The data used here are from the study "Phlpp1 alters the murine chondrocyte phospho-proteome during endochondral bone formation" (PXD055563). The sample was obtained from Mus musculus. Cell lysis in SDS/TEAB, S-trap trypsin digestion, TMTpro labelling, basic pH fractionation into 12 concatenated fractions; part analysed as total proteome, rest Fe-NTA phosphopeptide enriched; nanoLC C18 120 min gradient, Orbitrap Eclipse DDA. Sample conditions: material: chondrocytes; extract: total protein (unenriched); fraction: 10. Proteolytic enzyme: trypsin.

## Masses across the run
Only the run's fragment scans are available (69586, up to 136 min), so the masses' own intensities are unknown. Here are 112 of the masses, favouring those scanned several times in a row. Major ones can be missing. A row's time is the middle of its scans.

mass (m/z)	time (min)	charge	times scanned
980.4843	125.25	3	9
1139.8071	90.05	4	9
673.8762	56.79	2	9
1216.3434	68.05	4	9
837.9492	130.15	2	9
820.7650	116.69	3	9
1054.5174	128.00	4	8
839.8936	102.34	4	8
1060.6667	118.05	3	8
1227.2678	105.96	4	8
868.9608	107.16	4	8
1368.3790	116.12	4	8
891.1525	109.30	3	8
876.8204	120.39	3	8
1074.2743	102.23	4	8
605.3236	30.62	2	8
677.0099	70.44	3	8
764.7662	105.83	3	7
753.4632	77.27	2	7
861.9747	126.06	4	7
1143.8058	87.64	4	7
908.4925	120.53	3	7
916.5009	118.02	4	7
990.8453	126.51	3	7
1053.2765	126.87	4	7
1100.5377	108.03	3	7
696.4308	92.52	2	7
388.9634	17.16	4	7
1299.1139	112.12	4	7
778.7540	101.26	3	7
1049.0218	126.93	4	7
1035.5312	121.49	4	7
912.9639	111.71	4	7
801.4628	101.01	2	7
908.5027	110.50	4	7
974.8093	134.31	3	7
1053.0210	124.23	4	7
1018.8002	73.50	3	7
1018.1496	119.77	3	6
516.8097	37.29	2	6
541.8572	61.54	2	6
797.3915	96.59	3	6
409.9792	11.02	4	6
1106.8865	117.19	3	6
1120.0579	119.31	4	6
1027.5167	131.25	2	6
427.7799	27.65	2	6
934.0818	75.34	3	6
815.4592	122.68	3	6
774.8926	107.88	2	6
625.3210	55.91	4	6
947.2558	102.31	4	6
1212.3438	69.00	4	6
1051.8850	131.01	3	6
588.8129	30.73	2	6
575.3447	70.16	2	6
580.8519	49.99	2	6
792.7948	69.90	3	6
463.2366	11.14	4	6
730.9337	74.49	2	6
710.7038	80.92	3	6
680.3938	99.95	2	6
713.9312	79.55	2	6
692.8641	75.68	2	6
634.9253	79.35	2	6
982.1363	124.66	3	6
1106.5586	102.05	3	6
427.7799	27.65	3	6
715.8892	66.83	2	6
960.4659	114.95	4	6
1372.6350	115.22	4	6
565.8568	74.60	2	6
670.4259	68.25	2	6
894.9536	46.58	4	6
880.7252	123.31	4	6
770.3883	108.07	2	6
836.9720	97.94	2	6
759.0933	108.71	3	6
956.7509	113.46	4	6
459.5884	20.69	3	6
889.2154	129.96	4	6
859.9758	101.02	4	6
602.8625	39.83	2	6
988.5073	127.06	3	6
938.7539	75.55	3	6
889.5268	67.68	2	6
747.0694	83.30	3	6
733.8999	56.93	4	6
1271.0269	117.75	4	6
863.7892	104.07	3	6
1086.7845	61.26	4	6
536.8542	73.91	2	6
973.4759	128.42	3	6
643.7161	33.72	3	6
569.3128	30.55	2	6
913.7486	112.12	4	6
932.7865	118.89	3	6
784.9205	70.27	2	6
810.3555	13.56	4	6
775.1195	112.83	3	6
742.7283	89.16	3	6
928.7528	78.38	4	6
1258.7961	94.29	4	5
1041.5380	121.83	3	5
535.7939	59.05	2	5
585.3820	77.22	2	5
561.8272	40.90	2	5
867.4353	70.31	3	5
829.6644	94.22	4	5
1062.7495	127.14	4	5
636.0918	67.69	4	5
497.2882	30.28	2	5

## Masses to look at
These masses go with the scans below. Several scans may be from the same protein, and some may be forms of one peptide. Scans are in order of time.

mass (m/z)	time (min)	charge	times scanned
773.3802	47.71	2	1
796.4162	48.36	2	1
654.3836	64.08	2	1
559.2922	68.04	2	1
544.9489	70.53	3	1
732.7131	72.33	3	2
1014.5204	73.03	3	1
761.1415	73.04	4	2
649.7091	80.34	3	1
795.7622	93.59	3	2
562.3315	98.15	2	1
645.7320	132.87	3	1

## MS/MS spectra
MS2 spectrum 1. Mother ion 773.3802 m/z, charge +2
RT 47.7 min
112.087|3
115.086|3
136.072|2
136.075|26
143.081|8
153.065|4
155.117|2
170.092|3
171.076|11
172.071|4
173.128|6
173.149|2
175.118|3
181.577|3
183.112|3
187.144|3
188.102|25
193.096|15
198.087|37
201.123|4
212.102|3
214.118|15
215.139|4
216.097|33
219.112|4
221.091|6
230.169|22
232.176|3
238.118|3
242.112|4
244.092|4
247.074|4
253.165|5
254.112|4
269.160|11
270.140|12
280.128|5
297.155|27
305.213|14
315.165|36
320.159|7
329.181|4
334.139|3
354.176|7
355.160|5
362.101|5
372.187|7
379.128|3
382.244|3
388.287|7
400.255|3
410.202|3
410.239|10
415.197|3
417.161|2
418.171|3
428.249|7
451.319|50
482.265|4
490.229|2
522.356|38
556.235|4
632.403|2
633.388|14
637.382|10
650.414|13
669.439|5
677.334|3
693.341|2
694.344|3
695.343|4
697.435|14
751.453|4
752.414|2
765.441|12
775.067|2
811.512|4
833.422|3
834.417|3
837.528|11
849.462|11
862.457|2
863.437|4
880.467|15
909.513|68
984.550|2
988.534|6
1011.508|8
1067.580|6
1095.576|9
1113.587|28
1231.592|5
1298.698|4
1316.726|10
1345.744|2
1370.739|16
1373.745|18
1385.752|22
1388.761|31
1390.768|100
Ion assignments: 136.075 imm. Y | 188.102 a2 | 198.087 b2-H2O | 216.097 b2 | 297.155 b3-H2O | 305.213 intact tag | 315.165 b3 | 320.159 internal VGY | 354.176 b4-H2O | 355.160 b4-NH3 | 362.101 internal MDD | 372.187 b4 | 451.319 y1 | 522.356 y2 | 632.403 y3-H2O | 633.388 y3-NH3 | 650.414 y3 | 765.441 y4 | 862.457 y5-H2O | 863.437 y5-NH3 | 880.467 y5 | 1011.508 y6 | 1231.592 y8
Match: NTVGYMDDQAK[+304.2071] (99%)

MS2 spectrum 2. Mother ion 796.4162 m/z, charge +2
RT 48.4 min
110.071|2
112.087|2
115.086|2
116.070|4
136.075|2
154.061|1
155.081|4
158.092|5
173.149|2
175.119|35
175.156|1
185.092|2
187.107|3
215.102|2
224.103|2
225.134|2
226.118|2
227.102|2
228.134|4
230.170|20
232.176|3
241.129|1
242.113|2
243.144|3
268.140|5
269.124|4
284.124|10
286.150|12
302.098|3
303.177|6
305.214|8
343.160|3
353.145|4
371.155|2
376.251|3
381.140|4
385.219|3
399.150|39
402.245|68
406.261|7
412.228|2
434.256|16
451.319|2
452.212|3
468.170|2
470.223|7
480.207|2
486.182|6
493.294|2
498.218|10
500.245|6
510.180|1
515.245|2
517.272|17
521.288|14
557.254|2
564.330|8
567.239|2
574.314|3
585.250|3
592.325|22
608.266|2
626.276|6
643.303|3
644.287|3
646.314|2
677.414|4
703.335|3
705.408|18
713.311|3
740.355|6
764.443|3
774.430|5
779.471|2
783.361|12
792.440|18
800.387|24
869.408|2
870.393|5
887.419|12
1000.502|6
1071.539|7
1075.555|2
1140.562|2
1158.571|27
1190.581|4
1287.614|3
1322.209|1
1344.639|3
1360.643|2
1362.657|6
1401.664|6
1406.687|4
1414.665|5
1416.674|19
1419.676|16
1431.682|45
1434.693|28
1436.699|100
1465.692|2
Ion assignments: 112.087 imm. R-NH3 | 155.081 internal PG | 158.092 y1-NH3 | 175.119 y1 | 185.092 internal SP | 187.107 internal DV-CO | 215.102 internal DV | 224.103 internal SPG-H2O | 228.134 internal VQ | 242.113 internal SPG | 284.124 internal PGE | 286.150 y2-NH3 | 302.098 internal GED | 303.177 y2 | 305.214 intact tag | 343.160 internal DVQ | 371.155 internal SPGE | 385.219 y3-NH3 | 399.150 internal PGED | 402.245 y3 | 406.261 a1 | 434.256 b1 | 493.294 a2 | 498.218 internal PGEDV | 500.245 y4-NH3 | 517.272 y4 | 521.288 b2 | 564.330 a3 | 574.314 b3-H2O | 592.325 b3 | 626.276 internal PGEDVQ | 646.314 y5 | 677.414 a4 | 703.335 y6 | 705.408 b4 | 764.443 a5 | 774.430 b5-H2O | 783.361 y7-NH3 | 792.440 b5 | 800.387 y7 | 869.408 y8-H2O | 870.393 y8-NH3 | 887.419 y8 | 1000.502 y9 | 1071.539 y10 | 1075.555 b8 | 1140.562 y11-H2O | 1158.571 y11 | 1190.581 b9
Match: [+304.2071]-ESALSPGEDVQR (99%)

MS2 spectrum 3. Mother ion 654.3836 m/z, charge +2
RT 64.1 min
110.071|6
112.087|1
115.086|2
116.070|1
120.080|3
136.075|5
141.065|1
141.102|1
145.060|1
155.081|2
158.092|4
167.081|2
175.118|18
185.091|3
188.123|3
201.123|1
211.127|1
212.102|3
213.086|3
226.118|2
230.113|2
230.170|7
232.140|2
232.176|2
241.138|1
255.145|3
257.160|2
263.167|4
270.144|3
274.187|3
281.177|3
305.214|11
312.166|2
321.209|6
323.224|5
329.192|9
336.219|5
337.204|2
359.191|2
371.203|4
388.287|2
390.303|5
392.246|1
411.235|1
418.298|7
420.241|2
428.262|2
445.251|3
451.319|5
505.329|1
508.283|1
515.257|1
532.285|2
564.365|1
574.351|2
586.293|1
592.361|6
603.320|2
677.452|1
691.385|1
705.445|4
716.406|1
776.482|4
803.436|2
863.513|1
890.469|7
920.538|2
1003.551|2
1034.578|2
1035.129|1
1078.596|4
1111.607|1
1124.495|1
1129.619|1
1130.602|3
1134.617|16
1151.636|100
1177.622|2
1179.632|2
Ion assignments: 112.087 imm. R-NH3 | 158.092 y1-NH3 | 175.118 y1 | 257.160 y2-NH3 | 274.187 y2 | 305.214 intact tag | 359.191 internal SSLA | 371.203 y3-NH3 | 390.303 a1 | 418.298 b1 | 445.251 y4 | 505.329 b2 | 515.257 y5-NH3 | 532.285 y5 | 564.365 a3 | 574.351 b3-H2O | 586.293 y6-NH3 | 592.361 b3 | 603.320 y6 | 677.452 a4 | 705.445 b4 | 716.406 y7 | 776.482 b5 | 803.436 y8 | 863.513 b6 | 890.469 y9 | 920.538 b7 | 1034.578 b8
Match: [+304.2071]-ISSLASGNVR (99%)

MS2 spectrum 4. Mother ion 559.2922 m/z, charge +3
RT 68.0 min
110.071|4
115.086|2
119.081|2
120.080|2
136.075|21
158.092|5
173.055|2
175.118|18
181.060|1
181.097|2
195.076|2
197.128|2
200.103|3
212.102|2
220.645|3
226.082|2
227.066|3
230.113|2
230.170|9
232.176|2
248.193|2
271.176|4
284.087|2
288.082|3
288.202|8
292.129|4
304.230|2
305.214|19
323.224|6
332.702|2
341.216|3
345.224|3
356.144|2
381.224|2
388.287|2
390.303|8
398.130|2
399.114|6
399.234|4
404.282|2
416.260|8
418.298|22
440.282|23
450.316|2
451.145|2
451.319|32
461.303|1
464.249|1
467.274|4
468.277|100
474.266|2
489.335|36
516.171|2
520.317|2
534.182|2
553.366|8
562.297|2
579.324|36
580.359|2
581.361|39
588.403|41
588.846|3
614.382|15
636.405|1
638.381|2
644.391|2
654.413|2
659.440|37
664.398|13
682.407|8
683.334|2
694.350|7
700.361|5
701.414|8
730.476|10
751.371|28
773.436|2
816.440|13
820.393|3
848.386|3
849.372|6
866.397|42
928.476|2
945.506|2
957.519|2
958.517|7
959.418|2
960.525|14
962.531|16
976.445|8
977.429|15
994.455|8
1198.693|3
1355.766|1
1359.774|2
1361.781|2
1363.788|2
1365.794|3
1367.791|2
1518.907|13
Ion assignments: 136.075 imm. Y | 158.092 y1-NH3 | 173.055 internal N[+0.9840]G | 175.118 y1 | 212.102 internal TQ-H2O | 230.113 internal TQ | 271.176 y2-NH3 | 288.082 internal N[+0.9840]GD | 288.202 y2 | 292.129 internal YQ | 305.214 intact tag | 399.234 y3-NH3 | 416.260 y3 | 440.282 a1 | 451.145 internal N[+0.9840]GDY | 468.277 b1 | 553.366 a2 | 562.297 y4-NH3 | 579.324 y4 | 581.361 b2 | 654.413 a3 | 664.398 b3-H2O | 682.407 b3 | 694.350 y5 | 751.371 y6 | 848.386 y7-H2O | 849.372 y7-NH3 | 866.397 y7 | 976.445 y8-H2O | 977.429 y8-NH3 | 994.455 y8
Match: [+304.2071]-YITQN[+0.9840]GDYQLR (99%)

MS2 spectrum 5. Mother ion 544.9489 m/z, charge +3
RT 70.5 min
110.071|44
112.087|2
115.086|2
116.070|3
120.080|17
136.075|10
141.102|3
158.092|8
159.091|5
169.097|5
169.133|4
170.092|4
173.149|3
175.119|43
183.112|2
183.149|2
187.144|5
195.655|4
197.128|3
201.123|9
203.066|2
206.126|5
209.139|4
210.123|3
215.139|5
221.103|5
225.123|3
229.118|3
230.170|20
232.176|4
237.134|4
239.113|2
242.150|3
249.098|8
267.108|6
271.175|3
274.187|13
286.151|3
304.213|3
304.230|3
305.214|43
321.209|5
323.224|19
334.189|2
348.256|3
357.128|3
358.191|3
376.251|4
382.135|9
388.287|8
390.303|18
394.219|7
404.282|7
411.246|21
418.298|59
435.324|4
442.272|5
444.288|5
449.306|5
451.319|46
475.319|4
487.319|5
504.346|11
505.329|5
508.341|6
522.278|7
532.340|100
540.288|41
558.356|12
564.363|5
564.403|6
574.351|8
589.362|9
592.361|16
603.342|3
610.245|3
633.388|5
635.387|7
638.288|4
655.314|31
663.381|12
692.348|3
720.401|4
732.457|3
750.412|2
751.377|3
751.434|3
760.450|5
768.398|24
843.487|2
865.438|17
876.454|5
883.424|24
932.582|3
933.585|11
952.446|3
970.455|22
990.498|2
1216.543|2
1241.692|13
Ion assignments: 110.071 imm. H | 112.087 imm. R-NH3 | 158.092 y1-NH3 | 175.119 y1 | 201.123 internal DL-CO | 203.066 internal SD | 206.126 y3++ | 209.139 internal HV-CO | 229.118 internal DL | 237.134 internal HV | 239.113 internal EH-CO | 249.098 internal EH-H2O | 267.108 internal EH | 274.187 y2 | 305.214 intact tag | 382.135 internal DEH | 390.303 a1 | 394.219 y3-NH3 | 411.246 y3 | 418.298 b1 | 504.346 a2 | 522.278 y4-H2O | 532.340 b2 | 540.288 y4 | 635.387 a3 | 638.288 y5-NH3 | 655.314 y5 | 663.381 b3 | 750.412 b4 | 751.377 y6-NH3 | 768.398 y6 | 865.438 b5 | 883.424 y7 | 952.446 y8-H2O | 970.455 y8
Match: [+304.2071]-LNMSDLDEHVR (99%)

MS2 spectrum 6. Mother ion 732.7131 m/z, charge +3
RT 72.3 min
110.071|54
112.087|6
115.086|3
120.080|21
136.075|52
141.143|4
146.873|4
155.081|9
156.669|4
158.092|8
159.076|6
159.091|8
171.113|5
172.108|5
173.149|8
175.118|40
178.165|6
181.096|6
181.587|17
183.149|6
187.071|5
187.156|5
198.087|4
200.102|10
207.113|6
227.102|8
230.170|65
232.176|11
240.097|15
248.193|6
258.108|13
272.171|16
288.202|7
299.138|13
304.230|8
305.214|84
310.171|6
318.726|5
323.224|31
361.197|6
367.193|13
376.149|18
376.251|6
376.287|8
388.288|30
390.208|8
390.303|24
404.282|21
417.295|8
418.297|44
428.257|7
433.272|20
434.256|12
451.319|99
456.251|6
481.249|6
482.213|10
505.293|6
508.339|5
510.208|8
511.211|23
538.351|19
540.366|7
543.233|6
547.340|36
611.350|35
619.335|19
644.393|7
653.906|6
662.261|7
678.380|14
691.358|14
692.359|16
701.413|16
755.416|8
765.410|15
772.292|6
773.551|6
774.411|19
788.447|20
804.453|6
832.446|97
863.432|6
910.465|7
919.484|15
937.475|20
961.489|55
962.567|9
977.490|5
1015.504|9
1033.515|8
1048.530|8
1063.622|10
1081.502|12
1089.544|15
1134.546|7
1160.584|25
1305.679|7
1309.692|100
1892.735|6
Ion assignments: 136.075 imm. Y | 305.214 intact tag | 433.272 b1 | 451.319 y1 | 611.350 y2 | 619.335 b3 | 774.411 y3 | 804.453 a5 | 832.446 b5 | 937.475 y4 | 961.489 b6 | 1089.544 b7 | 1160.584 b8
Match: [+304.2071]-QADNVEQAVYYC[+57.0215]K[+304.2071] (99%)
Probable second peptide in the scan: [+304.2071]-LEMSYSK[+304.2071] [z=2] - 538.351 y2 | 547.340 b2 | 678.380 b3 | 701.413 y3 | 765.410 b4 | 788.447 y4 | 919.484 y5 | 1015.504 b6 | 1048.530 y6

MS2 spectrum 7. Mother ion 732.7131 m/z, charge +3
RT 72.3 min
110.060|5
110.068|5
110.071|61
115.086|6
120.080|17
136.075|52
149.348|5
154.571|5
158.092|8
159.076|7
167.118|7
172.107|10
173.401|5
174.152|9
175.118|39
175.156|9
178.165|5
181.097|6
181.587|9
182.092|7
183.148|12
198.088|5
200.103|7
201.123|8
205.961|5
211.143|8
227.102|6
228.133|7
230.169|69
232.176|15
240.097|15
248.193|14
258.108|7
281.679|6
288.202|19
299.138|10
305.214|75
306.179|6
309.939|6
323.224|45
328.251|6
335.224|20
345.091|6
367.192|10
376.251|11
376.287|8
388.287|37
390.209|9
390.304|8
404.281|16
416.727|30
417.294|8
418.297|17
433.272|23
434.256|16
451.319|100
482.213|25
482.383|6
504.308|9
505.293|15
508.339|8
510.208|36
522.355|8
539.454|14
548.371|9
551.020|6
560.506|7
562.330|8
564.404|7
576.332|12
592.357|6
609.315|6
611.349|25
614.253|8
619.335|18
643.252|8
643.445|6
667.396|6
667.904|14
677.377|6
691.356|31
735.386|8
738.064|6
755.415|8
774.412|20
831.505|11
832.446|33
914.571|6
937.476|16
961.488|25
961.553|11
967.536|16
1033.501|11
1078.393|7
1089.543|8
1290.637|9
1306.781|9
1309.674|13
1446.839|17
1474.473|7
Same precursor as scan 6 and at about the same time. The peaks in common include that scan's b3, b5, b6, b7, y1, y2, y3 and y4.
Ion assignments: 136.075 imm. Y | 305.214 intact tag | 306.179 y2++ | 433.272 b1 | 451.319 y1 | 504.308 b2 | 611.349 y2 | 619.335 b3 | 774.412 y3 | 832.446 b5 | 937.476 y4 | 961.488 b6 | 1089.543 b7
Match: [+304.2071]-QADNVEQAVYYC[+57.0215]K[+304.2071] (99%)

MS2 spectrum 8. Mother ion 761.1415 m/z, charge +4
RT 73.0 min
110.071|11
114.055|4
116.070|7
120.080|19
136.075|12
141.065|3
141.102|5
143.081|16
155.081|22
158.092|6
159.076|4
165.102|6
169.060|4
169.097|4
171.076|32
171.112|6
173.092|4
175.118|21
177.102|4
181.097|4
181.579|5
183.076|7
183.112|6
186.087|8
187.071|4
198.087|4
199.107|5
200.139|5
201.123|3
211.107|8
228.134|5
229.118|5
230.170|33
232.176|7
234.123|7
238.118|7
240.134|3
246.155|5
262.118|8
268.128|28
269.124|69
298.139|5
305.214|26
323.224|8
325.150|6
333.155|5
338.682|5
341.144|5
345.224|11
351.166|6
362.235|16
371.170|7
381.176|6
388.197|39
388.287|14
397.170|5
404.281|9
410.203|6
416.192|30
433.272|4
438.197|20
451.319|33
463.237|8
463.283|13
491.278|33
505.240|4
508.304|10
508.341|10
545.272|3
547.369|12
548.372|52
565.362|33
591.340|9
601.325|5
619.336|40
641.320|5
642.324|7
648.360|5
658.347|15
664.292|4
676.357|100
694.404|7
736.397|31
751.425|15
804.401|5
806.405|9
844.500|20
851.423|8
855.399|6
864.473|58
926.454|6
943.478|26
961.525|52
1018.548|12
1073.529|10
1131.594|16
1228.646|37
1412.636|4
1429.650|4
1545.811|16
Ion assignments: 120.080 imm. F | 268.128 internal GPP[+15.9949] | 305.214 intact tag | 325.150 internal GPP[+15.9949]G | 333.155 internal GFQ | 362.235 b1 | 381.176 internal P[+15.9949]GPP[+15.9949] | 397.170 internal PP[+15.9949]GE | 438.197 internal P[+15.9949]GPP[+15.9949]G | 451.319 y1 | 463.283 a2 | 491.278 b2 | 508.341 y2 | 565.362 y3 | 591.340 a3 | 601.325 b3-H2O | 619.336 b3 | 648.360 a4 | 658.347 b4-H2O | 676.357 b4 | 694.404 y4 | 751.425 y5 | 864.473 y6 | 926.454 b7-NH3 | 943.478 b7 | 961.525 y7 | 1018.548 y8 | 1131.594 y9 | 1228.646 y10
Match: [+304.2071]-GEQGPP[+15.9949]GPTGFQGLP[+15.9949]GPP[+15.9949]GPP[+15.9949]GEGGK[+304.2071] (60%) / [+304.2071]-GEQGPP[+15.9949]GP[+15.9949]TGFQGLPGPP[+15.9949]GPP[+15.9949]GEGGK[+304.2071] (5%) / none of these (35%)

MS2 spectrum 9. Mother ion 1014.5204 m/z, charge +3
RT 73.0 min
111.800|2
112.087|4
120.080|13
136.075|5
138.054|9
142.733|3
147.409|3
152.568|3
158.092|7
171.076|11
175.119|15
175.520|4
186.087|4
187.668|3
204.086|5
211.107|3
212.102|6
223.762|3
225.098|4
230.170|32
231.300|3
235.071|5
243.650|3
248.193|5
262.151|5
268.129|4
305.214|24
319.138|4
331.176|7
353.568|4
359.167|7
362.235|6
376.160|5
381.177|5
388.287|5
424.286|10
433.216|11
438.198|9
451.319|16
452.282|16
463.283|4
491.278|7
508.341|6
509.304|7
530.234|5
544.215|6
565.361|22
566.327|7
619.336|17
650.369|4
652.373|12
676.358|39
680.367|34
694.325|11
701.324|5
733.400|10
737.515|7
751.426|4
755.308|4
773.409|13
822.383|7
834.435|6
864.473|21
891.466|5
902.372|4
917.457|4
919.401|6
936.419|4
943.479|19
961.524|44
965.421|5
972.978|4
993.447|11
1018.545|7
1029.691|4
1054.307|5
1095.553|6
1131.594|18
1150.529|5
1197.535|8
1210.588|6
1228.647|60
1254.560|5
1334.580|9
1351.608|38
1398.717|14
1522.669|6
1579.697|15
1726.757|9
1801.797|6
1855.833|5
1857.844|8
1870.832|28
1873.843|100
Ion assignments: 120.080 imm. F | 268.129 internal GPP[+15.9949] | 305.214 intact tag | 362.235 b1 | 381.177 internal P[+15.9949]GPP[+15.9949] | 438.198 internal P[+15.9949]GPP[+15.9949]G | 451.319 y1 | 463.283 a2 | 491.278 b2 | 508.341 y2 | 565.361 y3 | 619.336 b3 | 676.358 b4 | 751.426 y5 | 773.409 b5 | 864.473 y6 | 943.479 b7 | 961.524 y7 | 1018.545 y8 | 1131.594 y9 | 1228.647 y10 | 1398.717 y12
Match: [+304.2071]-GEQGPP[+15.9949]GPTGFQGLP[+15.9949]GPP[+15.9949]GPP[+15.9949]GEGGK[+304.2071] (70%) / none of these (30%)

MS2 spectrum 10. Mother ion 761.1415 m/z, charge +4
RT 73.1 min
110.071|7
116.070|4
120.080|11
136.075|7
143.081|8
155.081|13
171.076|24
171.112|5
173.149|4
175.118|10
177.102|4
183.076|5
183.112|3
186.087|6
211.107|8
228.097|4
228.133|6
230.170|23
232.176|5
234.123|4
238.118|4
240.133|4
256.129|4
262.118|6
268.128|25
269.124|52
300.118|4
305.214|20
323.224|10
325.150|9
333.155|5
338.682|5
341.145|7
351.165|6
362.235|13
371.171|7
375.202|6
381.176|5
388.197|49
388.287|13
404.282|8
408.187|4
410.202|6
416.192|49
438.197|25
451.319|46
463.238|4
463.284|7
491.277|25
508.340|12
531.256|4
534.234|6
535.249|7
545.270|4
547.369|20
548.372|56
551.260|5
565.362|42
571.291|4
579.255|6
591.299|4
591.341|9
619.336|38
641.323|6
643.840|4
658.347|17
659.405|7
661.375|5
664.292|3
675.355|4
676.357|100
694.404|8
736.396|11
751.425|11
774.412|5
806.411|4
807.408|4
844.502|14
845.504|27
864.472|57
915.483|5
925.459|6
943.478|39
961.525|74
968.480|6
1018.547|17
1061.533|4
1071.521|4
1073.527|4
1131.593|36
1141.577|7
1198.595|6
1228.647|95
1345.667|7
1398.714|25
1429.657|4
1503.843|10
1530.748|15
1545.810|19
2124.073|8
Ion assignments: 120.080 imm. F | 143.081 internal P[+15.9949]G-CO | 155.081 internal GP | 171.076 internal P[+15.9949]G | 171.112 internal GL | 183.112 internal PP[+15.9949]-CO | 186.087 internal QG | 211.107 internal PP[+15.9949] | 238.118 internal GPT-H2O | 256.129 internal GPT | 268.128 internal GPP[+15.9949] | 300.118 internal P[+15.9949]GE | 305.214 intact tag | 325.150 internal GPP[+15.9949]G | 333.155 internal GFQ | 362.235 b1 | 381.176 internal P[+15.9949]GPP[+15.9949] | 438.197 internal P[+15.9949]GPP[+15.9949]G | 451.319 y1 | 463.284 a2 | 491.277 b2 | 508.340 y2 | 531.256 internal PTGFQ | 535.249 internal P[+15.9949]GPP[+15.9949]GP | 565.362 y3 | 591.341 a3 | 619.336 b3 | 658.347 b4-H2O | 676.357 b4 | 694.404 y4 | 751.425 y5 | 864.472 y6 | 915.483 a7 | 943.478 b7 | 961.525 y7 | 1018.547 y8 | 1131.593 y9 | 1141.577 b9 | 1198.595 b10 | 1228.647 y10 | 1345.667 b11 | 1398.714 y12 | 1530.748 b13
Match: [+304.2071]-GEQGPP[+15.9949]GPTGFQGLP[+15.9949]GPP[+15.9949]GPP[+15.9949]GEGGK[+304.2071] (70%) / none of these (30%)

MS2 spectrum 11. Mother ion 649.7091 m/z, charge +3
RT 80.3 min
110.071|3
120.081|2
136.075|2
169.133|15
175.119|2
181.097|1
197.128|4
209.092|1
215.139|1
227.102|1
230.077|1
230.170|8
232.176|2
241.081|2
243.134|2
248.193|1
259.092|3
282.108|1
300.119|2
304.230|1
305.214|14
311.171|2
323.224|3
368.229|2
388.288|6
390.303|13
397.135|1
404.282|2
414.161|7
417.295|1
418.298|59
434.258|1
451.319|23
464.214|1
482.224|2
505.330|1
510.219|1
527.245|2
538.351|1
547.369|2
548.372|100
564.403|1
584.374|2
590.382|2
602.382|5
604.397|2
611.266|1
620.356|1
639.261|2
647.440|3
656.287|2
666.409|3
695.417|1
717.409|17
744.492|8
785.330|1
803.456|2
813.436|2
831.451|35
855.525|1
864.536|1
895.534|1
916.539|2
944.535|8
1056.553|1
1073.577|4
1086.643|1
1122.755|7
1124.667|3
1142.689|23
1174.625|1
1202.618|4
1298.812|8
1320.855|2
Ion assignments: 169.133 internal PV-CO | 197.128 internal PV | 209.092 internal EP-H2O | 215.139 internal LE-CO | 227.102 internal EP | 230.077 internal DN | 241.081 internal EE-H2O | 243.134 internal LE | 259.092 internal EE | 282.108 internal PSD-H2O | 300.119 internal PSD | 305.214 intact tag | 390.303 a1 | 414.161 internal PSDN | 418.298 b1 | 451.319 y1 | 527.245 internal PSDNL | 548.372 y2 | 584.374 b3-H2O | 602.382 b3 | 647.440 y3 | 656.287 internal PSDNLE | 717.409 b4 | 744.492 y4 | 803.456 a5 | 813.436 b5-H2O | 831.451 b5 | 855.525 y5-H2O | 916.539 a6 | 944.535 b6 | 1056.553 b7-NH3 | 1073.577 b7 | 1174.625 a8 | 1202.618 b8
Match: [+304.2071]-IPSDNLEEPVPK[+304.2071] with an M+1 precursor (99%)

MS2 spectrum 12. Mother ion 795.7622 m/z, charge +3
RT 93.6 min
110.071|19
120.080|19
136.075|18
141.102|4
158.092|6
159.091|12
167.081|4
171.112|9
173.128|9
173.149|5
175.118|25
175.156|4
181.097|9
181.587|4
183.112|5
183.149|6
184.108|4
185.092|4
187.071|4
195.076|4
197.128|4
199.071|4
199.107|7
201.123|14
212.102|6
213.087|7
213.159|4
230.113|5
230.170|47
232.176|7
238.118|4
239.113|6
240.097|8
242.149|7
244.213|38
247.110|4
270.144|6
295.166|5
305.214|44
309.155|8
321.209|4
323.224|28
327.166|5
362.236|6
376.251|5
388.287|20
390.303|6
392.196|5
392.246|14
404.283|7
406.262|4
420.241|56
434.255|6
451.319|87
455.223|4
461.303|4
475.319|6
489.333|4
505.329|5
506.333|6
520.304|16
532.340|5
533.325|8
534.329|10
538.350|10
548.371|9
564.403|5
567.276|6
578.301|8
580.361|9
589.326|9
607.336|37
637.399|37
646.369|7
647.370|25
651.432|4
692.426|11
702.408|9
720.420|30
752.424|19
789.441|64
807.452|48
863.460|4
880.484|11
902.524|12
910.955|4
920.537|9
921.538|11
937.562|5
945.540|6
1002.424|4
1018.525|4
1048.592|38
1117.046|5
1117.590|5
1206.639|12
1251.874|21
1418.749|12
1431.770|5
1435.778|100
Ion assignments: 159.091 imm. W | 305.214 intact tag | 309.155 internal PTQ-H2O | 327.166 internal PTQ | 392.246 b1 | 451.319 y1 | 455.223 internal PTQQ | 520.304 b2 | 589.326 b3-H2O | 607.336 b3 | 637.399 y2 | 692.426 a4 | 702.408 b4-H2O | 720.420 b4 | 752.424 y3 | 789.441 b5-H2O | 807.452 b5 | 863.460 y4-NH3 | 880.484 y4 | 902.524 b6-H2O | 920.537 b6 | 1048.592 b7 | 1206.639 y7
Match: [+304.2071]-SQSLSLQMPTQQDWK[+304.2071] (99%)

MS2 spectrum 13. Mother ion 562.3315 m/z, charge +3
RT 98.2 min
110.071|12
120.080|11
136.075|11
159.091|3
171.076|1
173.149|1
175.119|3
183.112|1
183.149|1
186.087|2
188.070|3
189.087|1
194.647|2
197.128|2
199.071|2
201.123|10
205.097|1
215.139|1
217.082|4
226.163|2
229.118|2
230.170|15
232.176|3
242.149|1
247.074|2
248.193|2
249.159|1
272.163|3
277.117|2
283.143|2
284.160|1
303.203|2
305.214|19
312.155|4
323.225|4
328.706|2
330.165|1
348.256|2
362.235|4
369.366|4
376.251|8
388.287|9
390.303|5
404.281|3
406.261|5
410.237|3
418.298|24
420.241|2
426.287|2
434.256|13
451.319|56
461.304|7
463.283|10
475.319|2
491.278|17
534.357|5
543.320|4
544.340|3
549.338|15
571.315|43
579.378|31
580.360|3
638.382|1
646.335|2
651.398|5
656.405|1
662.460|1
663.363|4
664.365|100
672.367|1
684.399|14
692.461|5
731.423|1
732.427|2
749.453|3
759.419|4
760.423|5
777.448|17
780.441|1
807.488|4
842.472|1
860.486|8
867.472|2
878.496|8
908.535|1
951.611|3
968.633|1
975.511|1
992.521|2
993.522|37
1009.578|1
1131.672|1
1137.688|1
Ion assignments: 189.087 internal TD-CO | 197.128 internal IT-H2O | 199.071 internal TD-H2O | 201.123 internal DI-CO | 215.139 internal IT | 217.082 internal TD | 226.163 y1++ | 229.118 internal DI | 242.149 internal IQ | 247.074 internal MD | 305.214 intact tag | 312.155 internal DIT-H2O | 330.165 internal DIT | 390.303 a1 | 418.298 b1 | 451.319 y1 | 549.338 b2 | 579.378 y2 | 664.365 b3 | 692.461 y3 | 749.453 a4 | 777.448 b4 | 807.488 y4 | 860.486 b5-H2O | 878.496 b5 | 908.535 y5 | 975.511 b6-H2O | 993.522 b6
Match: [+304.2071]-LMDITDIQK[+304.2071] (99%)

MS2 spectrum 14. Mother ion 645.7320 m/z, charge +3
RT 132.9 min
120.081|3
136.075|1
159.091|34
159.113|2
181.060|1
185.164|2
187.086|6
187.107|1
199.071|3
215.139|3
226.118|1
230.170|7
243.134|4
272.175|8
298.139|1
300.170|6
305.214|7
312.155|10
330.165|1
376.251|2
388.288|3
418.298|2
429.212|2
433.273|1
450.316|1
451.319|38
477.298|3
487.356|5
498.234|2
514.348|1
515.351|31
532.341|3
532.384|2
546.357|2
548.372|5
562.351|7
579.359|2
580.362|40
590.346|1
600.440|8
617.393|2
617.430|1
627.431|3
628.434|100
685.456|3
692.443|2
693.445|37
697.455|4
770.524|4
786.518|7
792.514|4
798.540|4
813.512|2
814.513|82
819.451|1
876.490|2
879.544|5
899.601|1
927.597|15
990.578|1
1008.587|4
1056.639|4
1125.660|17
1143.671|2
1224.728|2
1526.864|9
Ion assignments: 159.091 imm. W | 159.113 internal SV-CO | 187.107 internal SV | 215.139 internal IE-CO | 243.134 internal IE | 272.175 internal IW-CO | 300.170 internal IW | 305.214 intact tag | 312.155 internal IES-H2O | 330.165 internal IES | 429.212 internal WIE | 451.319 y1 | 487.356 a2 | 515.351 b2 | 562.351 y2-H2O | 580.362 y2 | 600.440 a3 | 628.434 b3 | 693.445 y3 | 786.518 a4 | 792.514 y4 | 814.513 b4 | 879.544 y5 | 899.601 a5 | 927.597 b5 | 990.578 y6-H2O | 1008.587 y6 | 1056.639 b6 | 1125.660 b7-H2O | 1143.671 b7 | 1224.728 b8-H2O
Match: [+304.2071]-PLIWIESVIEK[+304.2071] (99%)

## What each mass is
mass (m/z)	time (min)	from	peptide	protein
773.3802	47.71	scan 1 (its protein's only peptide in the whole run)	NTVGYMDDQAK[+304.2071]	Col5a2 (rests on one peptide)
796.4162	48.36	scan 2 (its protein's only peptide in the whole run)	[+304.2071]-ESALSPGEDVQR	Pcolce (rests on one peptide)
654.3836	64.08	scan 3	[+304.2071]-ISSLASGNVR	Adnp
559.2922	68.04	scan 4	[+304.2071]-YITQN[+0.9840]GDYQLR	Ap1m1
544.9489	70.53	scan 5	[+304.2071]-LNMSDLDEHVR	Ampd3
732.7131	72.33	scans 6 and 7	[+304.2071]-QADNVEQAVYYC[+57.0215]K[+304.2071]	Adnp
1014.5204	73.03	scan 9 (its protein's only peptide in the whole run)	[+304.2071]-GEQGPP[+15.9949]GPTGFQGLP[+15.9949]GPP[+15.9949]GPP[+15.9949]GEGGK[+304.2071] (uncertain)	Col5a2, if the peptide is right (rests on one peptide)
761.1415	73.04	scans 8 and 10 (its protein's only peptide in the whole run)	[+304.2071]-GEQGPP[+15.9949]GPTGFQGLP[+15.9949]GPP[+15.9949]GPP[+15.9949]GEGGK[+304.2071] (uncertain)	Col5a2, if the peptide is right (rests on one peptide)
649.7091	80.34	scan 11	[+304.2071]-IPSDNLEEPVPK[+304.2071] with an M+1 precursor	Adnp
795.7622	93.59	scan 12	[+304.2071]-SQSLSLQMPTQQDWK[+304.2071]	Ampd3
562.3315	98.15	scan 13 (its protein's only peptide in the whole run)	[+304.2071]-LMDITDIQK[+304.2071]	Gramd4 (rests on one peptide)
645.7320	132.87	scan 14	[+304.2071]-PLIWIESVIEK[+304.2071]	Ap1m1 (or a close relative)

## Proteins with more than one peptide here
- Scans 3, 6, 7 and 11: 3 peptides of Activity-dependent neuroprotector homeobox protein (Adnp, Q9Z103). These scans cover residues 156-168, 287-296 and 902-913 of its 1108 residues.
- Scans 4 and 14: 2 peptides of AP-1 complex subunit mu-1 (Ap1m1, P35585). These scans cover residues 275-285 and 411-421 of its 423 residues. 1 of the peptides could also come from a close relative.
- Scans 5 and 12: 2 peptides of AMP deaminase 3 (Ampd3, O08739). These scans cover residues 8-18 and 83-97 of its 766 residues.